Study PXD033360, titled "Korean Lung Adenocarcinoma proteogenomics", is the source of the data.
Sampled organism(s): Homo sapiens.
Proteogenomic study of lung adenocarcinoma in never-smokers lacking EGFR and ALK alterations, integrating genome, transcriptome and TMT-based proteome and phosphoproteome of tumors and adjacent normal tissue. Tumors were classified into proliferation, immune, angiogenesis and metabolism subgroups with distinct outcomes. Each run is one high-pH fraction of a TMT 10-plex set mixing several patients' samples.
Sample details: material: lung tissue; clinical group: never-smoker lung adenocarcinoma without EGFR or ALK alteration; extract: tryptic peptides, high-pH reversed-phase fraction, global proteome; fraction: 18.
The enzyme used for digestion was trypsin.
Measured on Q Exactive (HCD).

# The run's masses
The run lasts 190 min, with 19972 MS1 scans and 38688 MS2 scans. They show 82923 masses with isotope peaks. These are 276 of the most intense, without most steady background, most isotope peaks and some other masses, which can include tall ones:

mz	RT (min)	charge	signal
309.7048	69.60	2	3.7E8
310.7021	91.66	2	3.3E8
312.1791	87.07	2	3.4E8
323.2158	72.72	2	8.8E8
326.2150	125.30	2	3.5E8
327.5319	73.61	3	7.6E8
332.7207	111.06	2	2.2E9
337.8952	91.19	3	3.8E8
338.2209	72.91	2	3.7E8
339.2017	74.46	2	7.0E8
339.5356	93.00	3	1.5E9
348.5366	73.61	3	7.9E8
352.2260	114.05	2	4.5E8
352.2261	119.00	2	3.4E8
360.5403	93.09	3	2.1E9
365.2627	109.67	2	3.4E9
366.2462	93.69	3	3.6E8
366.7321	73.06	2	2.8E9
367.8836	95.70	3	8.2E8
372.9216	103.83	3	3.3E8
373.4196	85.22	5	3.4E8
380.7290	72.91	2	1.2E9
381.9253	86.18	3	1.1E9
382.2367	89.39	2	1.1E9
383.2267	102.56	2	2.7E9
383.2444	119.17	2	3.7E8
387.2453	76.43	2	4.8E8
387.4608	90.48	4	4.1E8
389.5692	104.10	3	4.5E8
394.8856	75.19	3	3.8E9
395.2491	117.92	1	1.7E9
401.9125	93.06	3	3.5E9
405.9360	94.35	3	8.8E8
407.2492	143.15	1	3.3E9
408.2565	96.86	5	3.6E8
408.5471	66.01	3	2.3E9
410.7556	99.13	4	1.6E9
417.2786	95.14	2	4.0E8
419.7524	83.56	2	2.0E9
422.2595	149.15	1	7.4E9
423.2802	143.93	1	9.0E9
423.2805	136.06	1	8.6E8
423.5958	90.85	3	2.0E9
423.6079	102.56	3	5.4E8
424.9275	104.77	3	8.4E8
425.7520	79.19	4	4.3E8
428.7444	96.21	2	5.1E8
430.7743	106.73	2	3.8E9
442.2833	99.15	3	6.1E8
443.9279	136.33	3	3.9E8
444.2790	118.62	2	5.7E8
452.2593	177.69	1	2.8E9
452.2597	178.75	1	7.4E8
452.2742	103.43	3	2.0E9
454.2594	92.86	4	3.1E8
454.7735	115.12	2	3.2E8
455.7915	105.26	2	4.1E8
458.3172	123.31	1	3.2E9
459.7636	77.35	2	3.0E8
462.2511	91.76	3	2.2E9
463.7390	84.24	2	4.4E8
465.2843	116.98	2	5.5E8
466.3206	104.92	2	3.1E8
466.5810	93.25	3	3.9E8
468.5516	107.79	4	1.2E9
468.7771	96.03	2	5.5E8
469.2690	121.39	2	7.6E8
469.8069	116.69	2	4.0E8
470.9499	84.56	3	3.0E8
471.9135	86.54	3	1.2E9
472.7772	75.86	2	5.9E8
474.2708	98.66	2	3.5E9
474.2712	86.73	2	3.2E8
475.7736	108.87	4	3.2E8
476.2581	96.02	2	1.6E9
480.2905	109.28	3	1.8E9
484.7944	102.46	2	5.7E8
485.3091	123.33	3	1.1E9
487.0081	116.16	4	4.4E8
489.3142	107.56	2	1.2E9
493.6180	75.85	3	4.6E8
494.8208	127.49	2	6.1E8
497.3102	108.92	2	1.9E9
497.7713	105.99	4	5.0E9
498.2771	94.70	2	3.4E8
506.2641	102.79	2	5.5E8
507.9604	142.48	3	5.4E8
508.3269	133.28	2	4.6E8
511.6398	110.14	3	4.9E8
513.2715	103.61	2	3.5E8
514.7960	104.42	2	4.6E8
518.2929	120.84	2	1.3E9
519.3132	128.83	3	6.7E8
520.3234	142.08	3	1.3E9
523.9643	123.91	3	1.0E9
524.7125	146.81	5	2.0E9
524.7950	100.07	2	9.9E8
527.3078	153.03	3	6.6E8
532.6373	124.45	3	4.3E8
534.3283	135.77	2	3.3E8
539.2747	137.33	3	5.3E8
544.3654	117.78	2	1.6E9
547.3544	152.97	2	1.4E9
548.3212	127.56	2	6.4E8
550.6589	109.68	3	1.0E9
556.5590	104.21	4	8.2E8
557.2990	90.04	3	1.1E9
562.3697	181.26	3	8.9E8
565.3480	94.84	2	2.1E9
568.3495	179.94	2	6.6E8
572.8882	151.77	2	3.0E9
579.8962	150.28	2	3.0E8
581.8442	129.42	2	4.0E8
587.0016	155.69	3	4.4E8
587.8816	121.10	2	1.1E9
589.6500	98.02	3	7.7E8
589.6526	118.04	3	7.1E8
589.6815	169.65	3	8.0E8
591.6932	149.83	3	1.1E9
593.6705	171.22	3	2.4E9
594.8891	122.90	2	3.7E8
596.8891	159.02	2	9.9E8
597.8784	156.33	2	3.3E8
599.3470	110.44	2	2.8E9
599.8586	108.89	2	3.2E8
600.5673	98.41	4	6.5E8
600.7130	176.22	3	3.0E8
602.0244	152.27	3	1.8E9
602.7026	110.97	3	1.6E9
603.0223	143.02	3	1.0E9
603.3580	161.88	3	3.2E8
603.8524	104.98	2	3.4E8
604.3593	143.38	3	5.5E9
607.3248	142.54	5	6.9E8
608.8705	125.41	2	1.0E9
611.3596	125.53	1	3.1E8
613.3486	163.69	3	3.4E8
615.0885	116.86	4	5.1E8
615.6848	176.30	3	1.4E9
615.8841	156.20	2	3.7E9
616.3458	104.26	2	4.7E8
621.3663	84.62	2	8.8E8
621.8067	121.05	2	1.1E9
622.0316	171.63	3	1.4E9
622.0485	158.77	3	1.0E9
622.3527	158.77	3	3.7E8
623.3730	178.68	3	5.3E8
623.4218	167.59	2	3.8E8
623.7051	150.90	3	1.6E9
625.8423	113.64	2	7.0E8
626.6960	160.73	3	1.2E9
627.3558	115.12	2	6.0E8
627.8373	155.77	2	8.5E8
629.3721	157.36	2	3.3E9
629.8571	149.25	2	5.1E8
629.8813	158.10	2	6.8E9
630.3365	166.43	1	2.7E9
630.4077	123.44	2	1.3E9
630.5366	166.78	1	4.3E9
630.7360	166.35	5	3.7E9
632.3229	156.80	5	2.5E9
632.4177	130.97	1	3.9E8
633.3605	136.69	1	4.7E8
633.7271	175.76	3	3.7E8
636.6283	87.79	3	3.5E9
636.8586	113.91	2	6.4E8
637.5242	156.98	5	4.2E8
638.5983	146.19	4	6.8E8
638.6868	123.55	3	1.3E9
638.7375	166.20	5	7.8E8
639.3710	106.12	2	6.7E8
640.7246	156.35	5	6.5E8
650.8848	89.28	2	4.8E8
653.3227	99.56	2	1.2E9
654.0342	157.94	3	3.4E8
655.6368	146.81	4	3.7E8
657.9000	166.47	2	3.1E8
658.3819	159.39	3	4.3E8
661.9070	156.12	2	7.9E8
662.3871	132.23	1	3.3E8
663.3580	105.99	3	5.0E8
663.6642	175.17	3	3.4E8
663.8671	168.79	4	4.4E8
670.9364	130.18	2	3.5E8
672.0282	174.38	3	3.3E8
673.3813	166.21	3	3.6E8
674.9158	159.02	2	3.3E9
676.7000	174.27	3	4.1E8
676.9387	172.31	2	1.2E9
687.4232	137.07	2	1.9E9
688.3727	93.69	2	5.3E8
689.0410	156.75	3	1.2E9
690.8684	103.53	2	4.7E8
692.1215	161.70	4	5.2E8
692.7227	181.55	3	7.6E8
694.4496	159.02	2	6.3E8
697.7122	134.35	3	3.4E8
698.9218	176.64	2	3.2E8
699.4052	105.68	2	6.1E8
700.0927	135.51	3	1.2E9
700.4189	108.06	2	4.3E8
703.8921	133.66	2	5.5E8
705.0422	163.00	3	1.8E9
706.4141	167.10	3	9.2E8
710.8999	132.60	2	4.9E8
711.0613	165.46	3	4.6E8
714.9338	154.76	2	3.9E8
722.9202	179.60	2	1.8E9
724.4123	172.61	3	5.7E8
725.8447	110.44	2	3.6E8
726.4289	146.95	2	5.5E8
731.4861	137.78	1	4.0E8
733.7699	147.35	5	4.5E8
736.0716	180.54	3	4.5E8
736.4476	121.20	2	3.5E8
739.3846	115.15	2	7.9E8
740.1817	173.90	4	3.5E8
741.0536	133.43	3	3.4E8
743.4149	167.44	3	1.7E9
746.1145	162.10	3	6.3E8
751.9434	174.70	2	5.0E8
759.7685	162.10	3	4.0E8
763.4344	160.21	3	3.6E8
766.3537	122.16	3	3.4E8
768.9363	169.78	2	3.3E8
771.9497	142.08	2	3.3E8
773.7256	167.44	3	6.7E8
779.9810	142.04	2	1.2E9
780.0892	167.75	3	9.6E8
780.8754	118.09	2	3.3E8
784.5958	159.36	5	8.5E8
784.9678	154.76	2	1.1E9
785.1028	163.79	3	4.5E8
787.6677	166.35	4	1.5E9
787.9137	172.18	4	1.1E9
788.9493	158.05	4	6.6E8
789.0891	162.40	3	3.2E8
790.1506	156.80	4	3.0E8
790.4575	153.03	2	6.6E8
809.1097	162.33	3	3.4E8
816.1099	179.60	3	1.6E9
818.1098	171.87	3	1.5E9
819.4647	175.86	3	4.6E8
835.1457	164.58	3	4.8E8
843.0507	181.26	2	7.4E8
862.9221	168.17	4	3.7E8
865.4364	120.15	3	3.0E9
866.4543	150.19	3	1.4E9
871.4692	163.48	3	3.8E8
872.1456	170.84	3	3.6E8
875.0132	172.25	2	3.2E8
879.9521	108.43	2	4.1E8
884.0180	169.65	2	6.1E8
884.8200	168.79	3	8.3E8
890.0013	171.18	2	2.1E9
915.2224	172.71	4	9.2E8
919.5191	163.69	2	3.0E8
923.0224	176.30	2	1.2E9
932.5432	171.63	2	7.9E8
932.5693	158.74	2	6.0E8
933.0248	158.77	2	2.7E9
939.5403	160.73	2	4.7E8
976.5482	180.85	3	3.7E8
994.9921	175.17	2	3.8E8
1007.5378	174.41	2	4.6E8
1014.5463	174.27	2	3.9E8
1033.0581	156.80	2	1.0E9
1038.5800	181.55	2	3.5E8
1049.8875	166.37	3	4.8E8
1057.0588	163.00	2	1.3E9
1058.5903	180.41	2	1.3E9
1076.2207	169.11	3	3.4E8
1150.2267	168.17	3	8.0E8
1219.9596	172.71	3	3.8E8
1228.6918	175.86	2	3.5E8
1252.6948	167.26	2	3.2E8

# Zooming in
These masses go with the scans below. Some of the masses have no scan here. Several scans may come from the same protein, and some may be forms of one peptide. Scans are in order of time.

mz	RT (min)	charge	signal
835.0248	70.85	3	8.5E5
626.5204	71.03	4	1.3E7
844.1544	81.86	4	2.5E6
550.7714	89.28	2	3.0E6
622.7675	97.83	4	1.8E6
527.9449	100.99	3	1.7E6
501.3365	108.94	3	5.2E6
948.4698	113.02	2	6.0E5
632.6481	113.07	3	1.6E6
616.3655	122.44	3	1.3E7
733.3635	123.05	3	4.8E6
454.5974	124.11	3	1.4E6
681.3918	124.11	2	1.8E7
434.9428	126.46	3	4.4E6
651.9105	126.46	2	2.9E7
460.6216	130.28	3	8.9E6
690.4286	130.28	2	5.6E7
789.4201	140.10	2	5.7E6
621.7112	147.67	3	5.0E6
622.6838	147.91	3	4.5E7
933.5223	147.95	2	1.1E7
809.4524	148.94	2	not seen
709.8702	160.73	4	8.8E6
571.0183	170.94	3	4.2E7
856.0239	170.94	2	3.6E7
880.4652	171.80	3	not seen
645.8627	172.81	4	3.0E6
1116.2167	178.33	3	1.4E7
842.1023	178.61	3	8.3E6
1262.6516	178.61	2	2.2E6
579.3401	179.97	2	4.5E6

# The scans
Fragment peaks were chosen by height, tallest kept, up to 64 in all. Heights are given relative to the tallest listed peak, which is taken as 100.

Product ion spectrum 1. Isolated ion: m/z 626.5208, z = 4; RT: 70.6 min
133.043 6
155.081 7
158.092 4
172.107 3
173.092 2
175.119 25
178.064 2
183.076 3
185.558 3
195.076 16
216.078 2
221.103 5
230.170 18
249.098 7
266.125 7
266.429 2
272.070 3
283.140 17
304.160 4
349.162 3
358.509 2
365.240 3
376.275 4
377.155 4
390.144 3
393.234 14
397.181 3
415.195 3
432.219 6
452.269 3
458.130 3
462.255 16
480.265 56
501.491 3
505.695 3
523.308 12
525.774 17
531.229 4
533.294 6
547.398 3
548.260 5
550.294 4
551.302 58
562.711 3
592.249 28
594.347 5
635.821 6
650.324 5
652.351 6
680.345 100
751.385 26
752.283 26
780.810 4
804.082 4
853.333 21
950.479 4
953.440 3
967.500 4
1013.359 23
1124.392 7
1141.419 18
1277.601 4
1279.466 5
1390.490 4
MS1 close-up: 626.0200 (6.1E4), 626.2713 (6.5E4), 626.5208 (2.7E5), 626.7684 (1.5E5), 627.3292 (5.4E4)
Marked peaks: 680.345 = b4+ | 551.302 = b3+ | 480.265 = b2+ | 592.249 = y4+ | 751.385 = b5+ | 752.283 = y5+ | 175.119 = y1+ | 1013.359 = y7+ | 853.333 = y6+ | 1141.419 = y8+ | 230.170 = tag ion | 462.255 = b2-H2O+ | 393.234 = b1+ | 523.308 = a3+ | 266.125 = int(QH) | 1124.392 = y8-NH3+ | 533.294 = b3-H2O+ | 652.351 = a4+ | 432.219 = y3+ | 133.043 = immonium C(cam) | 950.479 = b7+ | 304.160 = y2+ | 158.092 = y1-NH3+ | 365.240 = a1+ | 452.269 = a2+ | 390.144 = int(QC(cam)T) | 415.195 = y3-NH3+
Putative IDs:
1. (tmt)-YSAEAQAM(ox)QHQC(cam)TC(cam)C(cam)QER: 90%

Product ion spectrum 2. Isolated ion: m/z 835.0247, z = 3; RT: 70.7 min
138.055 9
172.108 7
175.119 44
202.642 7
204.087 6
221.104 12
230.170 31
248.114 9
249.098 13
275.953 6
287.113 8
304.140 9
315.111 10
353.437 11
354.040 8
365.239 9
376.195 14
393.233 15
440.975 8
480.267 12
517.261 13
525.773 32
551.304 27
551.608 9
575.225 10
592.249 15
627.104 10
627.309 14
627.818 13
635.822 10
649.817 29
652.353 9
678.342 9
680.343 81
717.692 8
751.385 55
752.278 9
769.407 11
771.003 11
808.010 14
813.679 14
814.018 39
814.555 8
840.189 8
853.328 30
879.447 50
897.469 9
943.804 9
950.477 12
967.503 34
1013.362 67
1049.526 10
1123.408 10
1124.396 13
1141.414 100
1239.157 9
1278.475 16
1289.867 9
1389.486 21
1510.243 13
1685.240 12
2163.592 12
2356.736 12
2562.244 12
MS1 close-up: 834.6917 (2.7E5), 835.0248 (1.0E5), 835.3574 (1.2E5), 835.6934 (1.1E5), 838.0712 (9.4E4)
Same neutral mass as scan 1, at another charge and at about the same time. Recurring here: that scan's b5+, b7+, y1+, y4+, y5+, y6+, y7+ and y8+.
Marked peaks: 1141.414 = y8+ | 680.343 = b4+ | 1013.362 = y7+ | 751.385 = b5+ | 879.447 = b6+ | 175.119 = y1+ | 814.018 = p-CH4SO+++ 13C | 230.170 = tag ion | 853.328 = y6+ | 551.304 = b3+ | 1278.475 = y9+ | 393.233 = b1+ | 592.249 = y4+ | 813.679 = p-CH4SO+++ | 1124.396 = y8-NH3+ | 950.477 = b7+ | 480.267 = b2+ | 1123.408 = y8-H2O+ | 575.225 = y4-NH3+ | 752.278 = y5+ | 365.239 = a1+ | 652.353 = a4+
Putative IDs:
1. (tmt)-YSAEAQAM(ox)QHQC(cam)TC(cam)C(cam)QER: 90%

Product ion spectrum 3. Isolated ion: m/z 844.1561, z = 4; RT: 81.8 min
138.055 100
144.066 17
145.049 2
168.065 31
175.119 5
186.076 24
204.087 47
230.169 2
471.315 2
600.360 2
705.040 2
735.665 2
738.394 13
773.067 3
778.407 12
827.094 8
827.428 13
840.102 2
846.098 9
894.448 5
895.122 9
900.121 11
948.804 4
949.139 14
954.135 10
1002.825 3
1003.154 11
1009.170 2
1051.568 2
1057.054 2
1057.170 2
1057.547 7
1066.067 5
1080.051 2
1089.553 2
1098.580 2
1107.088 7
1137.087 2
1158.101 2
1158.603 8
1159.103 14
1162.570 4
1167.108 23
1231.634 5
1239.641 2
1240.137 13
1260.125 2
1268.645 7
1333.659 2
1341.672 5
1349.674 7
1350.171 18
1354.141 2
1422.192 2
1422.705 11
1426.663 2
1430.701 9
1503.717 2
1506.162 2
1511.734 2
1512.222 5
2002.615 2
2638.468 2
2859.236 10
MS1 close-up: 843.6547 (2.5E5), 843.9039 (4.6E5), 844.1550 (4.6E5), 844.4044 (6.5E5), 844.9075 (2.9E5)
Marked peaks: nothing assigned
Putative IDs: no peptide assigned

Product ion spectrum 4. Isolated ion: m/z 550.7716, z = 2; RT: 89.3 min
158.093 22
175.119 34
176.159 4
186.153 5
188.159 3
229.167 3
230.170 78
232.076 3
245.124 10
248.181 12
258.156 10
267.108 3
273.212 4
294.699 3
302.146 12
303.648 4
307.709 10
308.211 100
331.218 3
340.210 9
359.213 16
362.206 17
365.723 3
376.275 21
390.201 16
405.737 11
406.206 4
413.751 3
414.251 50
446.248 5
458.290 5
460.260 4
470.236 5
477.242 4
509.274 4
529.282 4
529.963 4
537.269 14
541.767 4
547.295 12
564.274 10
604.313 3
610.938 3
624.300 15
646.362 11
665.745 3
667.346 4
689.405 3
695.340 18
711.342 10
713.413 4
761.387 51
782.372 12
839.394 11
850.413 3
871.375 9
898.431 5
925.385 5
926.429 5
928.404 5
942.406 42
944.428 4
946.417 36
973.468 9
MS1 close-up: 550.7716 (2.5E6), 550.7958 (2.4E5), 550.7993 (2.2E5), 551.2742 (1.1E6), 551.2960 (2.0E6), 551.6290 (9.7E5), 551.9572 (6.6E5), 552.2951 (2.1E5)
Marked peaks: 230.170 = tag ion | 175.119 = y1+ | 158.093 = y1-NH3+ | 695.340 = b4+ | 362.206 = a1+ | 390.201 = b1+ | 624.300 = b3+ | 537.269 = b2+ | 302.146 = y3-NH3+ | 782.372 = b5+ | 839.394 = b6+ | 245.124 = y2-NH3+ | 711.342 = y7+ | 564.274 = y6+ | 926.429 = b7+ | 898.431 = a7+ | 667.346 = a4+ | 509.274 = a2+ | 541.767 = p-H2O++ | 406.206 = y4+ | 477.242 = y5+
Putative IDs:
1. (tmt)-C(cam)FSASGSR: 99%

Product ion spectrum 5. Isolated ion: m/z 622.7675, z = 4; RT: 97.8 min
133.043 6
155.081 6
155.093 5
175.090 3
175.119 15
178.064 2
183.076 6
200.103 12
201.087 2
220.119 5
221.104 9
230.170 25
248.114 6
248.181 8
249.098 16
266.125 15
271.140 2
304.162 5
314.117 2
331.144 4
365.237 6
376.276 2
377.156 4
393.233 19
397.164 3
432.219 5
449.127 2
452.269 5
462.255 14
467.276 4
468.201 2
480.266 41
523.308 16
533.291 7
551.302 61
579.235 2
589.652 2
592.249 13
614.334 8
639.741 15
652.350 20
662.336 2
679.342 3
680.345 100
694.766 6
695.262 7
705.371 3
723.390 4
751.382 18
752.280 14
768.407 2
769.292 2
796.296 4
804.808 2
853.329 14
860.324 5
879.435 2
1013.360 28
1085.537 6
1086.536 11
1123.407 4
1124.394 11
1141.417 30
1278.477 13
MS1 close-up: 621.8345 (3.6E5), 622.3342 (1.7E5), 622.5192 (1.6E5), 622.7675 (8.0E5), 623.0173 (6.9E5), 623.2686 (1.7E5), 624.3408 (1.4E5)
Marked peaks: 680.345 = b4+ | 551.302 = b3+ | 480.266 = b2+ | 1141.417 = y8+ | 1013.360 = y7+ | 230.170 = tag ion | 652.350 = a4+ | 393.233 = b1+ | 751.382 = b5+ | 523.308 = a3+ | 175.119 = y1+ | 639.741 = y9++ | 266.125 = int(QH) | 462.255 = b2-H2O+ | 752.280 = y5+ | 853.329 = y6+ | 1278.477 = y9+ | 592.249 = y4+ | 200.103 = int(AQ) | 1124.394 = y8-NH3+ | 695.262 = y10-NH3++ | 533.291 = b3-H2O+ | 183.076 = int(AE-H2O) | 694.766 = y10-H2O++ | 133.043 = immonium C(cam) | 365.237 = a1+ | 452.269 = a2+ | 432.219 = y3+ | 860.324 = y13-NH3++ | 304.162 = y2+ | 723.390 = a5+ | 331.144 = int(QAM) | 796.296 = y12-NH3++ | 1123.407 = y8-H2O+ | 397.164 = int(MQH) | 271.140 = int(AQA) | 449.127 = int(C(cam)C(cam)Q) | 468.201 = int(AMQH) | 201.087 = int(AE) | 879.435 = b6+ | 804.808 = y12++ | 662.336 = b4-H2O+ | 769.292 = y11++
Putative IDs:
1. (tmt)-YSAEAQAMQHQC(cam)TC(cam)C(cam)QER with an M+1 precursor: 99%

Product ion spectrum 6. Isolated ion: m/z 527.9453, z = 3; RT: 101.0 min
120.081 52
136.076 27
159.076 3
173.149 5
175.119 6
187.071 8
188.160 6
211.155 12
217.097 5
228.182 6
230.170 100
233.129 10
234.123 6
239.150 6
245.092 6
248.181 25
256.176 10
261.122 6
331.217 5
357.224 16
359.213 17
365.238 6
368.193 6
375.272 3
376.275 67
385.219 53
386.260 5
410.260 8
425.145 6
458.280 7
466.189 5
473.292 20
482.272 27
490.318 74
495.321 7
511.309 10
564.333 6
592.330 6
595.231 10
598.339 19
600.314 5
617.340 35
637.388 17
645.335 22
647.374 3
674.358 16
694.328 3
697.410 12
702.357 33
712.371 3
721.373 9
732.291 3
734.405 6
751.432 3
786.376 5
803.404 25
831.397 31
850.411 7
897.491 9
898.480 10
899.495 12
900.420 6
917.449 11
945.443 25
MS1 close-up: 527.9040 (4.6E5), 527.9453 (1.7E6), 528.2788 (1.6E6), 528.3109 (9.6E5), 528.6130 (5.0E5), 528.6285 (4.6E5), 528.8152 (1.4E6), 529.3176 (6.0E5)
Marked peaks: 230.170 = tag ion | 490.318 = y2+ | 376.275 = y1+ | 385.219 = b3+ | 120.081 = b2-NH3++ | 617.340 = a5+ | 702.357 = b6+ | 831.397 = b7+ | 482.272 = b4+ | 136.076 = immonium Y | 945.443 = b8+ | 803.404 = a7+ | 645.335 = b5+ | 473.292 = y2-NH3+ | 637.388 = y3+ | 674.358 = a6+ | 357.224 = a3+ | 917.449 = a8+ | 233.129 = b4-NH3++ | 256.176 = b2+ | 187.071 = int(GE) | 239.150 = b2-NH3+ | 228.182 = a2+ | 261.122 = int(PY) | 368.193 = b3-NH3+ | 734.405 = y4-NH3+ | 159.076 = int(GE-CO) | 751.432 = y4+
Putative IDs:
1. RVEPYGENFNK(tmt): 99%

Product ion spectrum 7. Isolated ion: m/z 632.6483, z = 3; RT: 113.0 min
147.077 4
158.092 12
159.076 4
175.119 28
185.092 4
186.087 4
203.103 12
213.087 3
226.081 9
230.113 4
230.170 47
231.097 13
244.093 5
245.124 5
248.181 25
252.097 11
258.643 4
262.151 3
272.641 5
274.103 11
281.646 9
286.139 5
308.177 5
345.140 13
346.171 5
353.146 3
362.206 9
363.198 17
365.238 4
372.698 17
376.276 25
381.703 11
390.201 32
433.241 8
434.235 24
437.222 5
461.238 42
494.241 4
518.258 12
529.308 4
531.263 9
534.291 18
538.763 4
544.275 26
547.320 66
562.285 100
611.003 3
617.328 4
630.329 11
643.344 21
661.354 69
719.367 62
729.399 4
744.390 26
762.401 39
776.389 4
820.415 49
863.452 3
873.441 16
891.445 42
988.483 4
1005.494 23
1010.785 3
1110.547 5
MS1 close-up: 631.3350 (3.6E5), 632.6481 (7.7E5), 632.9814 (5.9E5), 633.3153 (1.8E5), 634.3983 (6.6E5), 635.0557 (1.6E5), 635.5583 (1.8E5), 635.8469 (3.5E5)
Marked peaks: 562.285 = b3+ | 661.354 = b4+ | 547.320 = y5+ | 719.367 = y7+ | 820.415 = y8+ | 230.170 = tag ion | 891.445 = b6+ | 461.238 = b2+ | 762.401 = b5+ | 390.201 = b1+ | 175.119 = y1+ | 744.390 = b5-H2O+ | 544.275 = b3-H2O+ | 434.235 = y4+ | 1005.494 = b7+ | 643.344 = b4-H2O+ | 534.291 = a3+ | 363.198 = y3+ | 873.441 = b6-H2O+ | 345.140 = int(TEN) | 231.097 = int(TE) | 203.103 = int(TE-CO) | 158.092 = y1-NH3+ | 274.103 = int(TGD) | 362.206 = a1+ | 226.081 = int(EN-H2O) | 433.241 = a2+ | 244.093 = int(EN) | 245.124 = y2-NH3+ | 286.139 = int(GDL) | 346.171 = y3-NH3+ | 437.222 = y9-H2O++ | 230.113 = int(ATG) | 186.087 = int(NA) | 494.241 = y10-H2O++ | 159.076 = int(TG) | 529.308 = y5-H2O+ | 213.087 = int(TE-H2O) | 262.151 = y2+ | 863.452 = a6+
Putative IDs:
1. (tmt)-C(cam)ATVTENATGDLATSR: 99%

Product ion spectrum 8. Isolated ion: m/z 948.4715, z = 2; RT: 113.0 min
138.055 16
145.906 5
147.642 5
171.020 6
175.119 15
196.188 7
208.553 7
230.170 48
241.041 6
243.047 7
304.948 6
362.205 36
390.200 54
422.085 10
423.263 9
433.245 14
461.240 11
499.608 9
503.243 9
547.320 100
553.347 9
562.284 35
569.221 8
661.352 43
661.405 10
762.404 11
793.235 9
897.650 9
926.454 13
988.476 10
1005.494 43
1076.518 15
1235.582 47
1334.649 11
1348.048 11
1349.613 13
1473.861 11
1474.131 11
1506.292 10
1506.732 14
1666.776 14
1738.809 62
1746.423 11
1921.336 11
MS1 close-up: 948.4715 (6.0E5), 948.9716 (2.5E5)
The same neutral mass as scan 7, at another charge and at about the same time. Recurring here: that scan's b1+, b2+, b3+, b4+, b5+, b7+, y1+ and y5+.
Marked peaks: 547.320 = y5+ | 390.200 = b1+ | 230.170 = tag ion | 1235.582 = y12+ | 661.352 = b4+ | 1005.494 = b7+ | 362.205 = a1+ | 562.284 = b3+ | 175.119 = y1+ | 1076.518 = b8+ | 433.245 = a2+ | 1506.732 = y15+ | 1349.613 = b11+ | 762.404 = b5+ | 461.240 = b2+ | 1334.649 = y13+ | 503.243 = y10++
Putative IDs:
1. (tmt)-C(cam)ATVTENATGDLATSR: 99%

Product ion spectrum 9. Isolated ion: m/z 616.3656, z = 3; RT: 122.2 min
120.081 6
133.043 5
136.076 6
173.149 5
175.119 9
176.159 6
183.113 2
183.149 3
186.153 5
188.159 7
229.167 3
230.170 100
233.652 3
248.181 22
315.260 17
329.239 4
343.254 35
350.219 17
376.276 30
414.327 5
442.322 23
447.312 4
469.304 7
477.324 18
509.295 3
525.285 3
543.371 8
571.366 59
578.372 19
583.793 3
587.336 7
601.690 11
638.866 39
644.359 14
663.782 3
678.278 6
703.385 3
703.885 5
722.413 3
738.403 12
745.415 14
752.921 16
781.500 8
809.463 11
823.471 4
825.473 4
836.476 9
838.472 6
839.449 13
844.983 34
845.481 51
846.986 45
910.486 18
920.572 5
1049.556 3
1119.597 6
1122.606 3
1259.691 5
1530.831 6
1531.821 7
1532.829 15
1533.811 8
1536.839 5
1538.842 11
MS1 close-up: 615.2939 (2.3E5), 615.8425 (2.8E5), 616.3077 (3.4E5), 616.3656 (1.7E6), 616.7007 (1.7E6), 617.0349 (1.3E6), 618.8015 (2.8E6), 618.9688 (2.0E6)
Marked peaks: 230.170 = tag ion | 571.366 = b3+ | 638.866 = y9++ | 343.254 = b1+ | 376.276 = y1+ | 442.322 = b2+ | 578.372 = y3+ | 477.324 = y2+ | 910.486 = y6+ | 315.260 = a1+ | 752.921 = y11++ | 839.449 = y5+ | 738.403 = y4+ | 543.371 = a3+ | 781.500 = b5+ | 469.304 = b6++ | 414.327 = a2+ | 920.572 = b6-NH3+ | 133.043 = immonium C(cam) | 1259.691 = y9-NH3+ | 703.385 = y10++ | 525.285 = y7-NH3++ | 1049.556 = y7-NH3+
Putative IDs:
1. (tmt)-LVEPLRATC(cam)TTK(tmt): 99%

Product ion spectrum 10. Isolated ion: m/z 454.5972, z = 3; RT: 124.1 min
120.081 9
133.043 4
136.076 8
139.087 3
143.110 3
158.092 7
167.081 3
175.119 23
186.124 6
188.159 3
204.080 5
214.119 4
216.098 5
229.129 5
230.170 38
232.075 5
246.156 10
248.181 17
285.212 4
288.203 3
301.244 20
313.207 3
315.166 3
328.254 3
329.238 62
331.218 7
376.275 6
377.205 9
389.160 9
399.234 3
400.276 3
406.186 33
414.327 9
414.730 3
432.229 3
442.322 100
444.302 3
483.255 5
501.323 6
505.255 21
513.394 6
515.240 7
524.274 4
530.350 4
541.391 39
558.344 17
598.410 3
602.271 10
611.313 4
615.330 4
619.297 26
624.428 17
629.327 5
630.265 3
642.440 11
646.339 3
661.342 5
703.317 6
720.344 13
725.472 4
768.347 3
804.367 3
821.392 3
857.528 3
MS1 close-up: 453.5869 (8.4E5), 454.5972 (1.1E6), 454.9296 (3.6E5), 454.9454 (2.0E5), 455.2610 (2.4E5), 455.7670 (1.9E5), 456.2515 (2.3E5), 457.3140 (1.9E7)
Marked peaks: 442.322 = b2+ | 329.238 = b1+ | 541.391 = b3+ | 230.170 = tag ion | 406.186 = y3+ | 619.297 = y5+ | 175.119 = y1+ | 505.255 = y4+ | 301.244 = a1+ | 624.428 = b4-H2O+ | 720.344 = y6+ | 642.440 = b4+ | 246.156 = y2+ | 602.271 = y5-NH3+ | 389.160 = y3-NH3+ | 414.327 = a2+ | 158.092 = y1-NH3+ | 703.317 = y6-NH3+ | 513.394 = a3+ | 186.124 = int(NV-CO) | 204.080 = int(C(cam)A-CO) | 216.098 = int(TN) | 232.075 = int(C(cam)A) | 229.129 = y2-NH3+ | 725.472 = b5-H2O+ | 133.043 = immonium C(cam) | 214.119 = int(NV) | 821.392 = y7+ | 857.528 = b6+ | 315.166 = int(TNV) | 804.367 = y7-NH3+
Putative IDs:
1. (tmt)-VLVTTNVC(cam)AR: 99%

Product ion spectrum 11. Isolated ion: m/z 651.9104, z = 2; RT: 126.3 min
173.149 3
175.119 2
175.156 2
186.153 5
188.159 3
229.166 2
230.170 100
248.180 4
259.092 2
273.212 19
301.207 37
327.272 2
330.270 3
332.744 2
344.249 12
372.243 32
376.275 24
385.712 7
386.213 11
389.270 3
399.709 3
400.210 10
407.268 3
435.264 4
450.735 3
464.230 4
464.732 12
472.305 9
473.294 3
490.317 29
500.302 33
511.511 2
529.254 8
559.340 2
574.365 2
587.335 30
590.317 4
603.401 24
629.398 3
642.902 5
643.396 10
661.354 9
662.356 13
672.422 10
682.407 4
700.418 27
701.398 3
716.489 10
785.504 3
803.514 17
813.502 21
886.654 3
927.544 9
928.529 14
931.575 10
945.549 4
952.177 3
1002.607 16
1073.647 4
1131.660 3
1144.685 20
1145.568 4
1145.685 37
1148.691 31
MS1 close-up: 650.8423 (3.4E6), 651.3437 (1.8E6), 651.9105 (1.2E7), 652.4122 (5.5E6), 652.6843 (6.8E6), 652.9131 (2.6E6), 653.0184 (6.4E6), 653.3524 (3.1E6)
Marked peaks: 230.170 = tag ion | 301.207 = b1+ | 500.302 = b3+ | 372.243 = b2+ | 587.335 = b4+ | 490.317 = y2+ | 700.418 = b5+ | 376.275 = y1+ | 603.401 = y3+ | 813.502 = b6+ | 273.212 = a1+ | 803.514 = y5+ | 1002.607 = y7+ | 344.249 = a2+ | 643.396 = p-NH3++ | 716.489 = y4+ | 672.422 = a5+ | 931.575 = y6+ | 927.544 = b7+ | 472.305 = a3+ | 642.902 = p-H2O++ | 682.407 = b5-H2O+ | 785.504 = y5-H2O+ | 473.294 = y2-NH3+ | 559.340 = a4+
Putative IDs:
1. (tmt)-AAQSLLNK(tmt): 99%

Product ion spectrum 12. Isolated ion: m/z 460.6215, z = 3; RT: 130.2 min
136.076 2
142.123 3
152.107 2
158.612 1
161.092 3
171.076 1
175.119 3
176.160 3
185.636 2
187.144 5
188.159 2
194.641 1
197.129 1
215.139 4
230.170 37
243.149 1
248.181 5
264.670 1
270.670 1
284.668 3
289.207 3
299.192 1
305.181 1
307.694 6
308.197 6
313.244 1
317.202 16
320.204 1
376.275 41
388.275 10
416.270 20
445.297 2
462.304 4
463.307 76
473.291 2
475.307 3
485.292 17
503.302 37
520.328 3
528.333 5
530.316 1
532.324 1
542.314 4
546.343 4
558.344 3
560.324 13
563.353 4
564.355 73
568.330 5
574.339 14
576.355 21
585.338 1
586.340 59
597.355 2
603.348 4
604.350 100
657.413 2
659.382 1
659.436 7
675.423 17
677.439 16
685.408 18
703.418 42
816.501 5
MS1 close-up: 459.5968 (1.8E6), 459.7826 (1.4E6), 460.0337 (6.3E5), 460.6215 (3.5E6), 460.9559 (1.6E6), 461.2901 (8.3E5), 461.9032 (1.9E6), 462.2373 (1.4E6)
Marked peaks: 604.350 = b4+ | 463.307 = y2+ | 564.355 = y3+ | 586.340 = b4-H2O+ | 703.418 = b5+ | 376.275 = y1+ | 230.170 = tag ion | 503.302 = b3+ | 576.355 = a4+ | 416.270 = b2+ | 685.408 = b5-H2O+ | 675.423 = a5+ | 485.292 = b3-H2O+ | 677.439 = y4+ | 317.202 = b1+ | 388.275 = a2+ | 187.144 = int(LT-CO) | 816.501 = b6+ | 546.343 = y3-H2O+ | 215.139 = int(LT) | 289.207 = a1+ | 475.307 = a3+ | 445.297 = y2-H2O+ | 197.129 = int(LT-H2O)
Putative IDs:
1. (tmt)-SVSTVLTSK(tmt): 99%

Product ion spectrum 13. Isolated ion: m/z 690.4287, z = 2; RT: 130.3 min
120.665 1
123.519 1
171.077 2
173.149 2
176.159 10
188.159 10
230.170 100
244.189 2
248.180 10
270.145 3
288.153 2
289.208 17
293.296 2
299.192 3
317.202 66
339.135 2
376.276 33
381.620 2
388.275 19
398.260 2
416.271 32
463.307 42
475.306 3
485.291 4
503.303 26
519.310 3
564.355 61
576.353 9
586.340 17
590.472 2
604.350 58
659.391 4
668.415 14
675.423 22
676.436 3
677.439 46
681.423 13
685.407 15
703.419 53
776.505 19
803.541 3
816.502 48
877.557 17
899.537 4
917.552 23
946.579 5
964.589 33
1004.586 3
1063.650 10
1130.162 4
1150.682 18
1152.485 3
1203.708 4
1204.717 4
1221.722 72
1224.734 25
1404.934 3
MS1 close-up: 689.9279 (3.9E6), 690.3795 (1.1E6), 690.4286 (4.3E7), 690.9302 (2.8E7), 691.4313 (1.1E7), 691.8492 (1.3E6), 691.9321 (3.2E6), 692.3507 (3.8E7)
Same neutral mass as scan 12, at another charge and at about the same time. Shared peaks include that scan's b3+, b4+, b5+, b6+, y1+, y2+, y3+ and y4+.
Marked peaks: 230.170 = tag ion | 317.202 = b1+ | 564.355 = y3+ | 604.350 = b4+ | 703.419 = b5+ | 816.502 = b6+ | 677.439 = y4+ | 463.307 = y2+ | 376.276 = y1+ | 964.589 = y7+ | 416.271 = b2+ | 503.303 = b3+ | 917.552 = b7+ | 675.423 = a5+ | 388.275 = a2+ | 776.505 = y5+ | 877.557 = y6+ | 289.208 = a1+ | 586.340 = b4-H2O+ | 685.407 = b5-H2O+ | 681.423 = p-H2O++ | 1063.650 = y8+ | 576.353 = a4+ | 946.579 = y7-H2O+ | 899.537 = b7-H2O+ | 485.291 = b3-H2O+ | 1004.586 = b8+ | 475.306 = a3+ | 270.145 = int(VST-H2O) | 398.260 = b2-H2O+ | 288.153 = int(VST)
Putative IDs:
1. (tmt)-SVSTVLTSK(tmt): 99%

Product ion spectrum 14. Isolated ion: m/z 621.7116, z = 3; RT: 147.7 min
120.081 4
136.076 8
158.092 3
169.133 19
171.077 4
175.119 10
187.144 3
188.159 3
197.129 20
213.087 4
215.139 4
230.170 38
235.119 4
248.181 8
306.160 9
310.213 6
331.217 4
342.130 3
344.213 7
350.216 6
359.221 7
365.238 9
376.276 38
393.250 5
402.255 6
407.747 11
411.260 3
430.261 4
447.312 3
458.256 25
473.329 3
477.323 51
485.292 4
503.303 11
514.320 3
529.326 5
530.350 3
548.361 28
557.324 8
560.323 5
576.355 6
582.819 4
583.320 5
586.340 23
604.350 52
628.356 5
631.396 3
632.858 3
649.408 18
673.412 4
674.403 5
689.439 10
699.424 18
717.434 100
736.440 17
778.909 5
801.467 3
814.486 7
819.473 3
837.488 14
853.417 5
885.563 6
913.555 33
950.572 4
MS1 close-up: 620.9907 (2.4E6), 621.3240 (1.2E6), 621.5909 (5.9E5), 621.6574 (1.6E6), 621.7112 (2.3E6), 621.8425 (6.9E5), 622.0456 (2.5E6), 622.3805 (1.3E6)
Marked peaks: 717.434 = b5+ | 604.350 = b4+ | 477.323 = y2+ | 376.276 = y1+ | 230.170 = tag ion | 913.555 = b7+ | 548.361 = y3+ | 586.340 = b4-H2O+ | 197.129 = int(PV) | 169.133 = int(PV-CO) | 699.424 = b5-H2O+ | 649.408 = y4+ | 736.440 = y5+ | 837.488 = y6+ | 503.303 = b3+ | 689.439 = a5+ | 814.486 = b6+ | 310.213 = int(LPV) | 402.255 = b2+ | 576.355 = a4+ | 885.563 = a7+ | 215.139 = int(TL) | 485.292 = b3-H2O+ | 331.217 = b1+ | 950.572 = y7+ | 530.350 = y3-H2O+ | 631.396 = y4-H2O+ | 187.144 = int(TL-CO) | 819.473 = y6-H2O+ | 411.260 = int(TLPV)
Putative IDs:
1. (tmt)-TATTLPVLTSTATK(tmt): 99%

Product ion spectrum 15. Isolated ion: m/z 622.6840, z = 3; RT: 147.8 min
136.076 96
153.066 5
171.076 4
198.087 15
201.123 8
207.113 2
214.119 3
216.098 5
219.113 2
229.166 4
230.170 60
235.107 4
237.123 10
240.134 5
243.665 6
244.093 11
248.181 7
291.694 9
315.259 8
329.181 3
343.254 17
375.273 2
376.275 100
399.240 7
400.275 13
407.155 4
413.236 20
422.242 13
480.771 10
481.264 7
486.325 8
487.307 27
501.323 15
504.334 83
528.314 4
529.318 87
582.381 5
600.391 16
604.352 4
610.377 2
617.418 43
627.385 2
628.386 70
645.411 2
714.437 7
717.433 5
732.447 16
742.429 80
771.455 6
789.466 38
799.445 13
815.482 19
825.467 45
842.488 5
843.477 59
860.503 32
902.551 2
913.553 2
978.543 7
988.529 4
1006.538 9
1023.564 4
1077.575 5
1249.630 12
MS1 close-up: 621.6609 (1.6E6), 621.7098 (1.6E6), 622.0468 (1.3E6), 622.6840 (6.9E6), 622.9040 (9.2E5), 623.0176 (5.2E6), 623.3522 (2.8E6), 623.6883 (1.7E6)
Marked peaks: 376.275 = y1+ | 136.076 = immonium Y | 529.318 = b3+ | 504.334 = y2+ | 742.429 = b5+ | 628.386 = b4+ | 230.170 = tag ion | 843.477 = b6+ | 825.467 = b6-H2O+ | 617.418 = y3+ | 789.466 = y5+ | 860.503 = y6+ | 487.307 = y2-NH3+ | 815.482 = a6+ | 343.254 = b1+ | 732.447 = y4+ | 600.391 = y3-NH3+ | 501.323 = a3+ | 198.087 = int(NT-H2O) | 422.242 = y6-NH3++ | 400.275 = b2+ | 1249.630 = b10+ | 244.093 = int(AGD) | 1006.538 = b7+ | 315.259 = a1+ | 486.325 = y2-H2O+ | 714.437 = y4-H2O+ | 978.543 = a7+ | 771.455 = y5-H2O+ | 842.488 = y6-H2O+ | 216.098 = int(NT) | 1077.575 = b8+ | 988.529 = b7-H2O+ | 407.155 = int(YAGD) | 1023.564 = y7+ | 235.107 = int(YA) | 214.119 = int(VN) | 207.113 = int(YA-CO) | 610.377 = b4-H2O+
Putative IDs:
1. (tmt)-LGEVNTYAGDLQK(tmt): 99%

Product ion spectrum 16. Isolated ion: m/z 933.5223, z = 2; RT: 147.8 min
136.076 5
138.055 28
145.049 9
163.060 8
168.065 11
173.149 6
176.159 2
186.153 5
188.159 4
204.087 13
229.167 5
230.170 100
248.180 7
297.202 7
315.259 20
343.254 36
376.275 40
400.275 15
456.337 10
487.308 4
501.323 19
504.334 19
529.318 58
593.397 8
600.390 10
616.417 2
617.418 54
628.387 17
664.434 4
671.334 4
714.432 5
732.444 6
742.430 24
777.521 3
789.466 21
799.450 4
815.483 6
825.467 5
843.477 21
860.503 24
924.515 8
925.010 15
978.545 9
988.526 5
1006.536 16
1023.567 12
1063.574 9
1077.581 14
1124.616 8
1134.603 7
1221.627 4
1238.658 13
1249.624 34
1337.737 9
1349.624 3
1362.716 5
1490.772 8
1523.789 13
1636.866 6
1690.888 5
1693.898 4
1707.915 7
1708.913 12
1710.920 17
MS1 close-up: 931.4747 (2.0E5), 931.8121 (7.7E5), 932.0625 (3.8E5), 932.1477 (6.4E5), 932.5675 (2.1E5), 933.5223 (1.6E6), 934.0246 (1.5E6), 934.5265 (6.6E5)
Same neutral mass as scan 15, at another charge and at about the same time. The peaks in common include scan 15's b10+, y1+, y2+, y3+, y4+, y5+, y6+ and y7+.
Marked peaks: 230.170 = tag ion | 529.318 = b3+ | 617.418 = y3+ | 376.275 = y1+ | 343.254 = b1+ | 1249.624 = b10+ | 742.430 = b5+ | 860.503 = y6+ | 789.466 = y5+ | 843.477 = b6+ | 315.259 = a1+ | 504.334 = y2+ | 501.323 = a3+ | 628.387 = b4+ | 1006.536 = b7+ | 925.010 = p-NH3++ | 400.275 = b2+ | 1077.581 = b8+ | 1238.658 = y9+ | 1523.789 = y12+ | 1023.567 = y7+ | 600.390 = y3-NH3+ | 978.545 = a7+ | 1337.737 = y10+ | 1124.616 = y8+ | 924.515 = p-H2O++ | 1490.772 = b12+ | 1134.603 = b9+ | 732.444 = y4+ | 815.483 = a6+ | 1362.716 = b11+ | 988.526 = b7-H2O+ | 714.432 = y4-H2O+ | 136.076 = immonium Y | 825.467 = b6-H2O+ | 487.308 = y2-NH3+ | 1221.627 = y9-NH3+
Putative IDs:
1. (tmt)-LGEVNTYAGDLQK(tmt): 99%

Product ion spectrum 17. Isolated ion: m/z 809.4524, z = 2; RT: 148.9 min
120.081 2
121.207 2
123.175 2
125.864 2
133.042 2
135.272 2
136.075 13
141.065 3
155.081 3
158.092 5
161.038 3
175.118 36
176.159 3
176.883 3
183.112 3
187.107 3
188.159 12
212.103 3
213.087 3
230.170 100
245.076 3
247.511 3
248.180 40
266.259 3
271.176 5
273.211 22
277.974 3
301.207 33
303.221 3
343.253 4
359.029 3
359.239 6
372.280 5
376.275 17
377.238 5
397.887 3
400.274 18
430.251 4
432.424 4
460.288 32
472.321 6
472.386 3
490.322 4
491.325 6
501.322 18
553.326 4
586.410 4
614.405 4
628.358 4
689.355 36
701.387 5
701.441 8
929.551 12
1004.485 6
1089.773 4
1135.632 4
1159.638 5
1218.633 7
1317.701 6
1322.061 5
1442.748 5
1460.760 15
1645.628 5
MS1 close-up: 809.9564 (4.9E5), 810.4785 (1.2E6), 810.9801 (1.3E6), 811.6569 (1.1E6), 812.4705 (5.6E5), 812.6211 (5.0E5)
Marked peaks: 230.170 = tag ion | 175.118 = y1+ | 689.355 = y7+ | 301.207 = b1+ | 460.288 = y4+ | 273.211 = a1+ | 400.274 = b2+ | 501.322 = b3+ | 929.551 = b7+ | 701.441 = b5+ | 1218.633 = y12+ | 1004.485 = y10+ | 1317.701 = y13+ | 359.239 = y3+ | 158.092 = y1-NH3+ | 271.176 = y2-NH3+ | 372.280 = a2+ | 614.405 = b4+ | 586.410 = a4+
Putative IDs:
1. (tmt)-AVTLSLDGGDTAIR: 99%

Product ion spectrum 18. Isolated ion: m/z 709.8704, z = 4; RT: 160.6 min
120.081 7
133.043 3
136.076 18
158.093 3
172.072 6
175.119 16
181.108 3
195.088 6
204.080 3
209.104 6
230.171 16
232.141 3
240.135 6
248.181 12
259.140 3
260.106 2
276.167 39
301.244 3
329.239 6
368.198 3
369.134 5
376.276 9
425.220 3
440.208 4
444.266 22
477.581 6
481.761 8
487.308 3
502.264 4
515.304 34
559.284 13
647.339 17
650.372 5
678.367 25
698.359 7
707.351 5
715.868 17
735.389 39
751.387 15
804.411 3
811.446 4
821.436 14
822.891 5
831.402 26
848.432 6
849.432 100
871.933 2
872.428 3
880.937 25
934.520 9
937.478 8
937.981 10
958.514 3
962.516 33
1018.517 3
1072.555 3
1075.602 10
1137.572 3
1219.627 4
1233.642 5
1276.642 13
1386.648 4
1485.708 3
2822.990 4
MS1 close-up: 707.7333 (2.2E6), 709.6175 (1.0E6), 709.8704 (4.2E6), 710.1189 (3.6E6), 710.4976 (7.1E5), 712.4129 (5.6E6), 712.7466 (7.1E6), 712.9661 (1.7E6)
Marked peaks: 849.432 = b6+ | 276.167 = y2+ | 735.389 = b5+ | 515.304 = b3+ | 962.516 = b7+ | 831.402 = y14++ | 880.937 = y15++ | 678.367 = b4+ | 444.266 = b2+ | 136.076 = immonium Y | 647.339 = y11++ | 715.868 = y12++ | 230.171 = tag ion | 175.119 = y1+ | 751.387 = y13++ | 821.436 = a6+ | 559.284 = y5+ | 1276.642 = y11-NH3+ | 937.981 = y16++ 13C | 1075.602 = b8+ | 934.520 = a7+ | 937.478 = y16++ | 698.359 = y6-NH3+ | 120.081 = immonium F | 329.239 = b1+ | 172.072 = int(GN) | 209.104 = int(AH) | 195.088 = int(HG) | 477.581 = y12+++ | 650.372 = a4+ | 822.891 = y14-NH3++ | 707.351 = y12-NH3++ | 369.134 = int(C(cam)AH) | 1219.627 = y10-NH3+ | 811.446 = y7-NH3+ | 502.264 = y4+ | 1072.555 = y9-NH3+ | 181.108 = int(AH-CO) | 158.093 = y1-NH3+ | 958.514 = y8-NH3+ | 487.308 = a3+ | 872.428 = y15-NH3++ | 133.043 = immonium C(cam) | 301.244 = a1+ | 259.140 = y2-NH3+ | 260.106 = int(VC(cam)) | 871.933 = y15-H2O++
Putative IDs:
1. (tmt)-VDAYGNLLVC(cam)AHGFNFIRGPETR with an M+1 precursor: 99%

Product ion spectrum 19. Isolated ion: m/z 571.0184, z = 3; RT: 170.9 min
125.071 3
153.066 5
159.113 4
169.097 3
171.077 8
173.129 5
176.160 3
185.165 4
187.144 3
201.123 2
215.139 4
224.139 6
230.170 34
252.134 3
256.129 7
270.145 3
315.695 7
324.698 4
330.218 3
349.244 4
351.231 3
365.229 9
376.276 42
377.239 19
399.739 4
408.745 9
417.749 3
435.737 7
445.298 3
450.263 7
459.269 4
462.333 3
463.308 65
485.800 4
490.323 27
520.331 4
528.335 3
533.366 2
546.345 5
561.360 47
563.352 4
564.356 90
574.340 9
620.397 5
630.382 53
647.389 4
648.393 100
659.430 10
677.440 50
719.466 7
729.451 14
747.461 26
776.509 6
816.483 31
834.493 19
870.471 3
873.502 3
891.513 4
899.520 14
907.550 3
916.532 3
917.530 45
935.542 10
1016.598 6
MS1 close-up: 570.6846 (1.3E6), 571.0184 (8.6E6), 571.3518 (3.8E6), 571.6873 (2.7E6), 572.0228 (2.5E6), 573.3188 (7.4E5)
Relative to scan 13, this peptide measures about 331.19 Da heavier. Recurring here: that scan's y1+, y2+, y3+, y4+ and y5+. Moved by the same mass: scan 13's b1+ to 648.393 (b4+ here), b2+ to 747.461 (b5+ here), b3+ to 834.493 (b6+ here), b4+ to 935.542 (b7+ here).
Marked peaks: 648.393 = b4+ | 564.356 = y3+ | 463.308 = y2+ | 630.382 = b4-H2O+ | 677.440 = y4+ | 561.360 = b3+ | 917.530 = b7-H2O+ | 376.276 = y1+ | 230.170 = tag ion | 816.483 = b6-H2O+ | 490.323 = b2+ | 747.461 = b5+ | 834.493 = b6+ | 377.239 = b1+ | 729.451 = b5-H2O+ | 935.542 = b7+ | 659.430 = y4-H2O+ | 719.466 = a5+ | 776.509 = y5+ | 1016.598 = b8-H2O+ | 620.397 = a4+ | 173.129 = int(TV-CO) | 546.345 = y3-H2O+ | 215.139 = int(LT) | 349.244 = a1+ | 907.550 = a7+ | 187.144 = int(LT-CO) | 330.218 = y4-H2O++ | 445.298 = y2-H2O+ | 201.123 = int(TV) | 533.366 = a3+
Putative IDs:
1. (tmt)-FLASVSTVLTSK(tmt): 99%

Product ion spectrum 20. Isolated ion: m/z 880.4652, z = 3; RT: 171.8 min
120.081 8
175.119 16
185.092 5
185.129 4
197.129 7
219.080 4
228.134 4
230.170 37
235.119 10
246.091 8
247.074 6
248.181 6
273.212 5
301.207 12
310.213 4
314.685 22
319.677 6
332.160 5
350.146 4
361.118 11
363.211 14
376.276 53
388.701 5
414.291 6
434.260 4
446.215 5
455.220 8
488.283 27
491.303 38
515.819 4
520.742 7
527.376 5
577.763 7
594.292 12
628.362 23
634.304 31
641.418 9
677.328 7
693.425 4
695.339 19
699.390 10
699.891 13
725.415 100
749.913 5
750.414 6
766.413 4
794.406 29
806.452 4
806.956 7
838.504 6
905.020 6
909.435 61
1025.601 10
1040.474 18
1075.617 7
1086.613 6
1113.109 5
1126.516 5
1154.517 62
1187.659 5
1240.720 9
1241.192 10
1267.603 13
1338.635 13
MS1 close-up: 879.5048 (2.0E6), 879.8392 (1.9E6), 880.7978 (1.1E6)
Marked peaks: 725.415 = y4+ | 1154.517 = b8+ | 909.435 = b6+ | 376.276 = y1+ | 491.303 = y2+ | 230.170 = tag ion | 794.406 = b5+ | 628.362 = y3+ | 314.685 = y3++ | 695.339 = b4+ | 1040.474 = b7+ | 363.211 = y4++ | 1267.603 = b9+ | 1338.635 = b10+ | 594.292 = b3+ | 361.118 = int(DMN) | 235.119 = int(PH) | 120.081 = immonium F | 246.091 = int(MN) | 677.328 = b4-H2O+ | 838.504 = y5+ | 247.074 = int(DM) | 1086.613 = y7+ | 1126.516 = a8+ | 1187.659 = y8+ | 219.080 = int(DM-CO) | 766.413 = a5+ | 350.146 = int(PHD) | 185.129 = int(IA) | 434.260 = b2+ | 228.134 = int(NI)
Putative IDs:
1. (tmt)-FGC(cam)TVDMNIALTTFIPHDK(tmt) with an M+1 precursor: 99%

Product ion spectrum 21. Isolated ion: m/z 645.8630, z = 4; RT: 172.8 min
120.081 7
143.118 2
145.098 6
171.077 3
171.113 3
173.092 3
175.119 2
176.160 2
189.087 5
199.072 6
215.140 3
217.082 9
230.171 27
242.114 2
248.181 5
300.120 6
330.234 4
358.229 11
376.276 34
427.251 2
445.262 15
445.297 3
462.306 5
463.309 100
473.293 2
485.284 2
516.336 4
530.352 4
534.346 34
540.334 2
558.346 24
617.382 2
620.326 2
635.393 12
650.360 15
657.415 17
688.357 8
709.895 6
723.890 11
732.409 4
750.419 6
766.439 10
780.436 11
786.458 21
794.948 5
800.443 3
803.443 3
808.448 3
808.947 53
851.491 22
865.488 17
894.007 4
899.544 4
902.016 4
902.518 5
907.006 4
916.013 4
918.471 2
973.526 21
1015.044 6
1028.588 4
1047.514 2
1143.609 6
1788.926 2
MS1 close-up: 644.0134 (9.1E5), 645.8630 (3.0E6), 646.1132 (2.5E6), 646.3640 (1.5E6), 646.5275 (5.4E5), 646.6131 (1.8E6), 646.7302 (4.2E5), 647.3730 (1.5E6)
Marked peaks: 463.309 = y2+ | 808.947 = b12++ | 534.346 = y3+ | 376.276 = y1+ | 230.171 = tag ion | 558.346 = b3+ | 973.526 = b15++ | 786.458 = b5+ | 865.488 = b13++ | 657.415 = b4+ | 650.360 = b9++ | 445.262 = b2+ | 635.393 = y4+ | 780.436 = b11++ | 723.890 = b10++ | 358.229 = b1+ | 217.082 = int(TD) | 120.081 = immonium F | 750.419 = y5+ | 1015.044 = b16-H2O++ | 199.072 = int(TD-H2O) | 1143.609 = b8+ | 145.098 = int(TA-CO) | 189.087 = int(TD-CO) | 907.006 = b14-H2O++ | 899.544 = b6+ | 1028.588 = b7+ | 330.234 = a1+ | 916.013 = b14++ | 530.352 = a3+ | 732.409 = y5-H2O+ | 516.336 = y3-H2O+ | 445.297 = y2-H2O+ | 215.140 = int(LT) | 171.113 = int(LG) | 173.092 = int(TA) | 143.118 = int(LG-CO) | 427.251 = b2-H2O+ | 617.382 = y4-H2O+ | 540.334 = b3-H2O+
Putative IDs:
1. (tmt)-QSLVELEDRFLGLTDTASK(tmt): 99%

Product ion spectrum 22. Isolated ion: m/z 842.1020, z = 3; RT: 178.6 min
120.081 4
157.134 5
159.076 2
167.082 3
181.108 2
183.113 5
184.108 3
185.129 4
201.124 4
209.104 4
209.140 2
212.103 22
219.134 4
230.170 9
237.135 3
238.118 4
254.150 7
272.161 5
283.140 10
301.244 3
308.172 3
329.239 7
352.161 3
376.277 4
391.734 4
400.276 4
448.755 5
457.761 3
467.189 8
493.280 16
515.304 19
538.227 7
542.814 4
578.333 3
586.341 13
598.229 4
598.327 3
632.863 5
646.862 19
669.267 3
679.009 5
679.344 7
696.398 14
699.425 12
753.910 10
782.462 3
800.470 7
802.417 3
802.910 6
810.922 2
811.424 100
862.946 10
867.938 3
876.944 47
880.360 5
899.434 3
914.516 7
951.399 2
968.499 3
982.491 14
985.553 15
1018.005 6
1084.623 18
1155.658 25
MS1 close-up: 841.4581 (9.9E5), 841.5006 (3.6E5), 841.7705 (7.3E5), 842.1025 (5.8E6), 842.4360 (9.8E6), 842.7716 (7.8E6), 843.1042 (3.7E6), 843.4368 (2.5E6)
Marked peaks: 811.424 = b14++ | 876.944 = b15++ | 1155.658 = b10+ | 212.103 = int(PN) | 646.862 = b11++ | 515.304 = b3+ | 1084.623 = b9+ | 985.553 = b8+ | 982.491 = b17++ | 696.398 = b12++ | 586.341 = b4+ | 699.425 = b5+ | 283.140 = int(PNA) | 753.910 = b13++ | 230.170 = tag ion | 467.189 = int(HVDD) | 914.516 = b7+ | 329.239 = b1+ | 800.470 = b6+ | 1018.005 = b18++ | 802.910 = b14-NH3++ | 157.134 = int(AL-CO) | 272.161 = y3-H2O+ | 209.104 = int(AH) | 400.276 = b2+ | 201.124 = y2-H2O+ | 219.134 = y2+ | 185.129 = int(AL) | 308.172 = int(VAH) | 867.938 = b15-H2O++ | 352.161 = int(HVD) | 184.108 = int(PN-CO) | 237.135 = int(HV) | 802.417 = b14-H2O++ | 301.244 = a1+ | 782.462 = b6-H2O+ | 209.140 = int(HV-CO) | 181.108 = int(AH-CO) | 159.076 = int(SA)
Putative IDs:
1. (tmt)-VADALTNAVAHVDDMPNALSALS: 99%

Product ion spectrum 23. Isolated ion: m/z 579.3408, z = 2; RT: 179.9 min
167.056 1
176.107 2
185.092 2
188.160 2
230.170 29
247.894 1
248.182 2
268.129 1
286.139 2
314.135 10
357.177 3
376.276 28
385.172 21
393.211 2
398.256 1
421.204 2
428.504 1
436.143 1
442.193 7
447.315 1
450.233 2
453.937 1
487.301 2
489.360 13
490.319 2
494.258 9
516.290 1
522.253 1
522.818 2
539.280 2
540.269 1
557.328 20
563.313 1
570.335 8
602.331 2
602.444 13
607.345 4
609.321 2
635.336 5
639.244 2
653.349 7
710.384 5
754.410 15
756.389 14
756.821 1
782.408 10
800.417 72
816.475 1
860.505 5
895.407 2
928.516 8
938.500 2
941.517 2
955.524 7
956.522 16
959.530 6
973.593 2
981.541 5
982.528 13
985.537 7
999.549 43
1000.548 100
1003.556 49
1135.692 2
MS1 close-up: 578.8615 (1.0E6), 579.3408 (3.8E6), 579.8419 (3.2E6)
Marked peaks: 230.170 = tag ion | 376.276 = y1+ | 754.410 = a8+ | 782.408 = b8+ | 570.335 = p-H2O++ | 860.505 = y6+ | 185.092 = b2+ | 973.593 = y7+ | 522.818 = y8++ | 487.301 = y7++ | 447.315 = y2+
Putative IDs:
1. (ac)-AAIQDGLAK(tmt): 45%

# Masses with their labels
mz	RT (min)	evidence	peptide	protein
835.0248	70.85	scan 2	(tmt)-YSAEAQAM(ox)QHQC(cam)TC(cam)C(cam)QER	MUC5B
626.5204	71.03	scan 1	(tmt)-YSAEAQAM(ox)QHQC(cam)TC(cam)C(cam)QER	MUC5B
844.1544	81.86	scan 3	unknown	-
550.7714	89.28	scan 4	(tmt)-C(cam)FSASGSR	ARPC1B
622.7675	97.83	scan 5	(tmt)-YSAEAQAMQHQC(cam)TC(cam)C(cam)QER with an M+1 precursor	MUC5B
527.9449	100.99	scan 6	RVEPYGENFNK(tmt)	APOA4
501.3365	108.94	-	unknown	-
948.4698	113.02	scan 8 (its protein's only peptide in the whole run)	(tmt)-C(cam)ATVTENATGDLATSR	SPINT2 (rests on one peptide)
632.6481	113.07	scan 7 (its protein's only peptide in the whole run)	(tmt)-C(cam)ATVTENATGDLATSR	SPINT2 (rests on one peptide)
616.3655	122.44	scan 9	(tmt)-LVEPLRATC(cam)TTK(tmt)	CAND1
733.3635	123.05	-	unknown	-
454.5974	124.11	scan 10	(tmt)-VLVTTNVC(cam)AR	DDX19A (or a close relative)
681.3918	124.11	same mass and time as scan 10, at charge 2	(tmt)-VLVTTNVC(cam)AR	DDX19A (or a close relative)
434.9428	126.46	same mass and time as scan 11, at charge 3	(tmt)-AAQSLLNK(tmt)	DDX19A (or a close relative)
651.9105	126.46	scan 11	(tmt)-AAQSLLNK(tmt)	DDX19A (or a close relative)
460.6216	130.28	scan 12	(tmt)-SVSTVLTSK(tmt)	HBA1 (or a close relative)
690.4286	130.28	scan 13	(tmt)-SVSTVLTSK(tmt)	HBA1 (or a close relative)
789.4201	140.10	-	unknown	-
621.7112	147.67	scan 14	(tmt)-TATTLPVLTSTATK(tmt)	MUC5B
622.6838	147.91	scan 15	(tmt)-LGEVNTYAGDLQK(tmt)	APOA4
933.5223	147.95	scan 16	(tmt)-LGEVNTYAGDLQK(tmt)	APOA4
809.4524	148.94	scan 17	(tmt)-AVTLSLDGGDTAIR	MUC5B
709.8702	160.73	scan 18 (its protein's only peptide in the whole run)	(tmt)-VDAYGNLLVC(cam)AHGFNFIRGPETR with an M+1 precursor	NT5C2 (rests on one peptide)
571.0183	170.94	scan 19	(tmt)-FLASVSTVLTSK(tmt)	HBA1 (or a close relative)
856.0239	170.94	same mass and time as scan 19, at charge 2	(tmt)-FLASVSTVLTSK(tmt)	HBA1 (or a close relative)
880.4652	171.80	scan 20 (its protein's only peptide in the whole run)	(tmt)-FGC(cam)TVDMNIALTTFIPHDK(tmt) with an M+1 precursor	AGL (rests on one peptide)
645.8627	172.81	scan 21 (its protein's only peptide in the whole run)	(tmt)-QSLVELEDRFLGLTDTASK(tmt)	RAB20 (rests on one peptide)
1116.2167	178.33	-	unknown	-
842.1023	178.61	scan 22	(tmt)-VADALTNAVAHVDDMPNALSALS	HBA1 (or a close relative)
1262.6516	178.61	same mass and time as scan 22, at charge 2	(tmt)-VADALTNAVAHVDDMPNALSALS	HBA1 (or a close relative)
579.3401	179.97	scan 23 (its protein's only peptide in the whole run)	(ac)-AAIQDGLAK(tmt) (only a guess)	SCG3, if the peptide is right (rests on one peptide)

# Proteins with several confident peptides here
- Scans 1, 2, 5, 14 and 17: 3 peptides of Mucin-5B (MUC5B, Q9HC84). These scans cover residues 480-493, 3047-3060 and 5691-5708 of its 5762 residues.
- Scans 6, 15 and 16: 2 peptides of Apolipoprotein A-IV (APOA4, P06727). These scans cover residues 66-78 and 306-316 of its 396 residues.
- Scans 10 and 11: 2 peptides of ATP-dependent RNA helicase DDX19A (DDX19A, Q9NUU7). These scans cover residues 56-63 and 385-394 of its 478 residues. Each could also come from a close relative.
- Scans 12, 13, 19 and 22: 3 peptides of Hemoglobin subunit alpha (HBA1, P69905). These scans cover residues 63-85 and 129-140 of its 142 residues.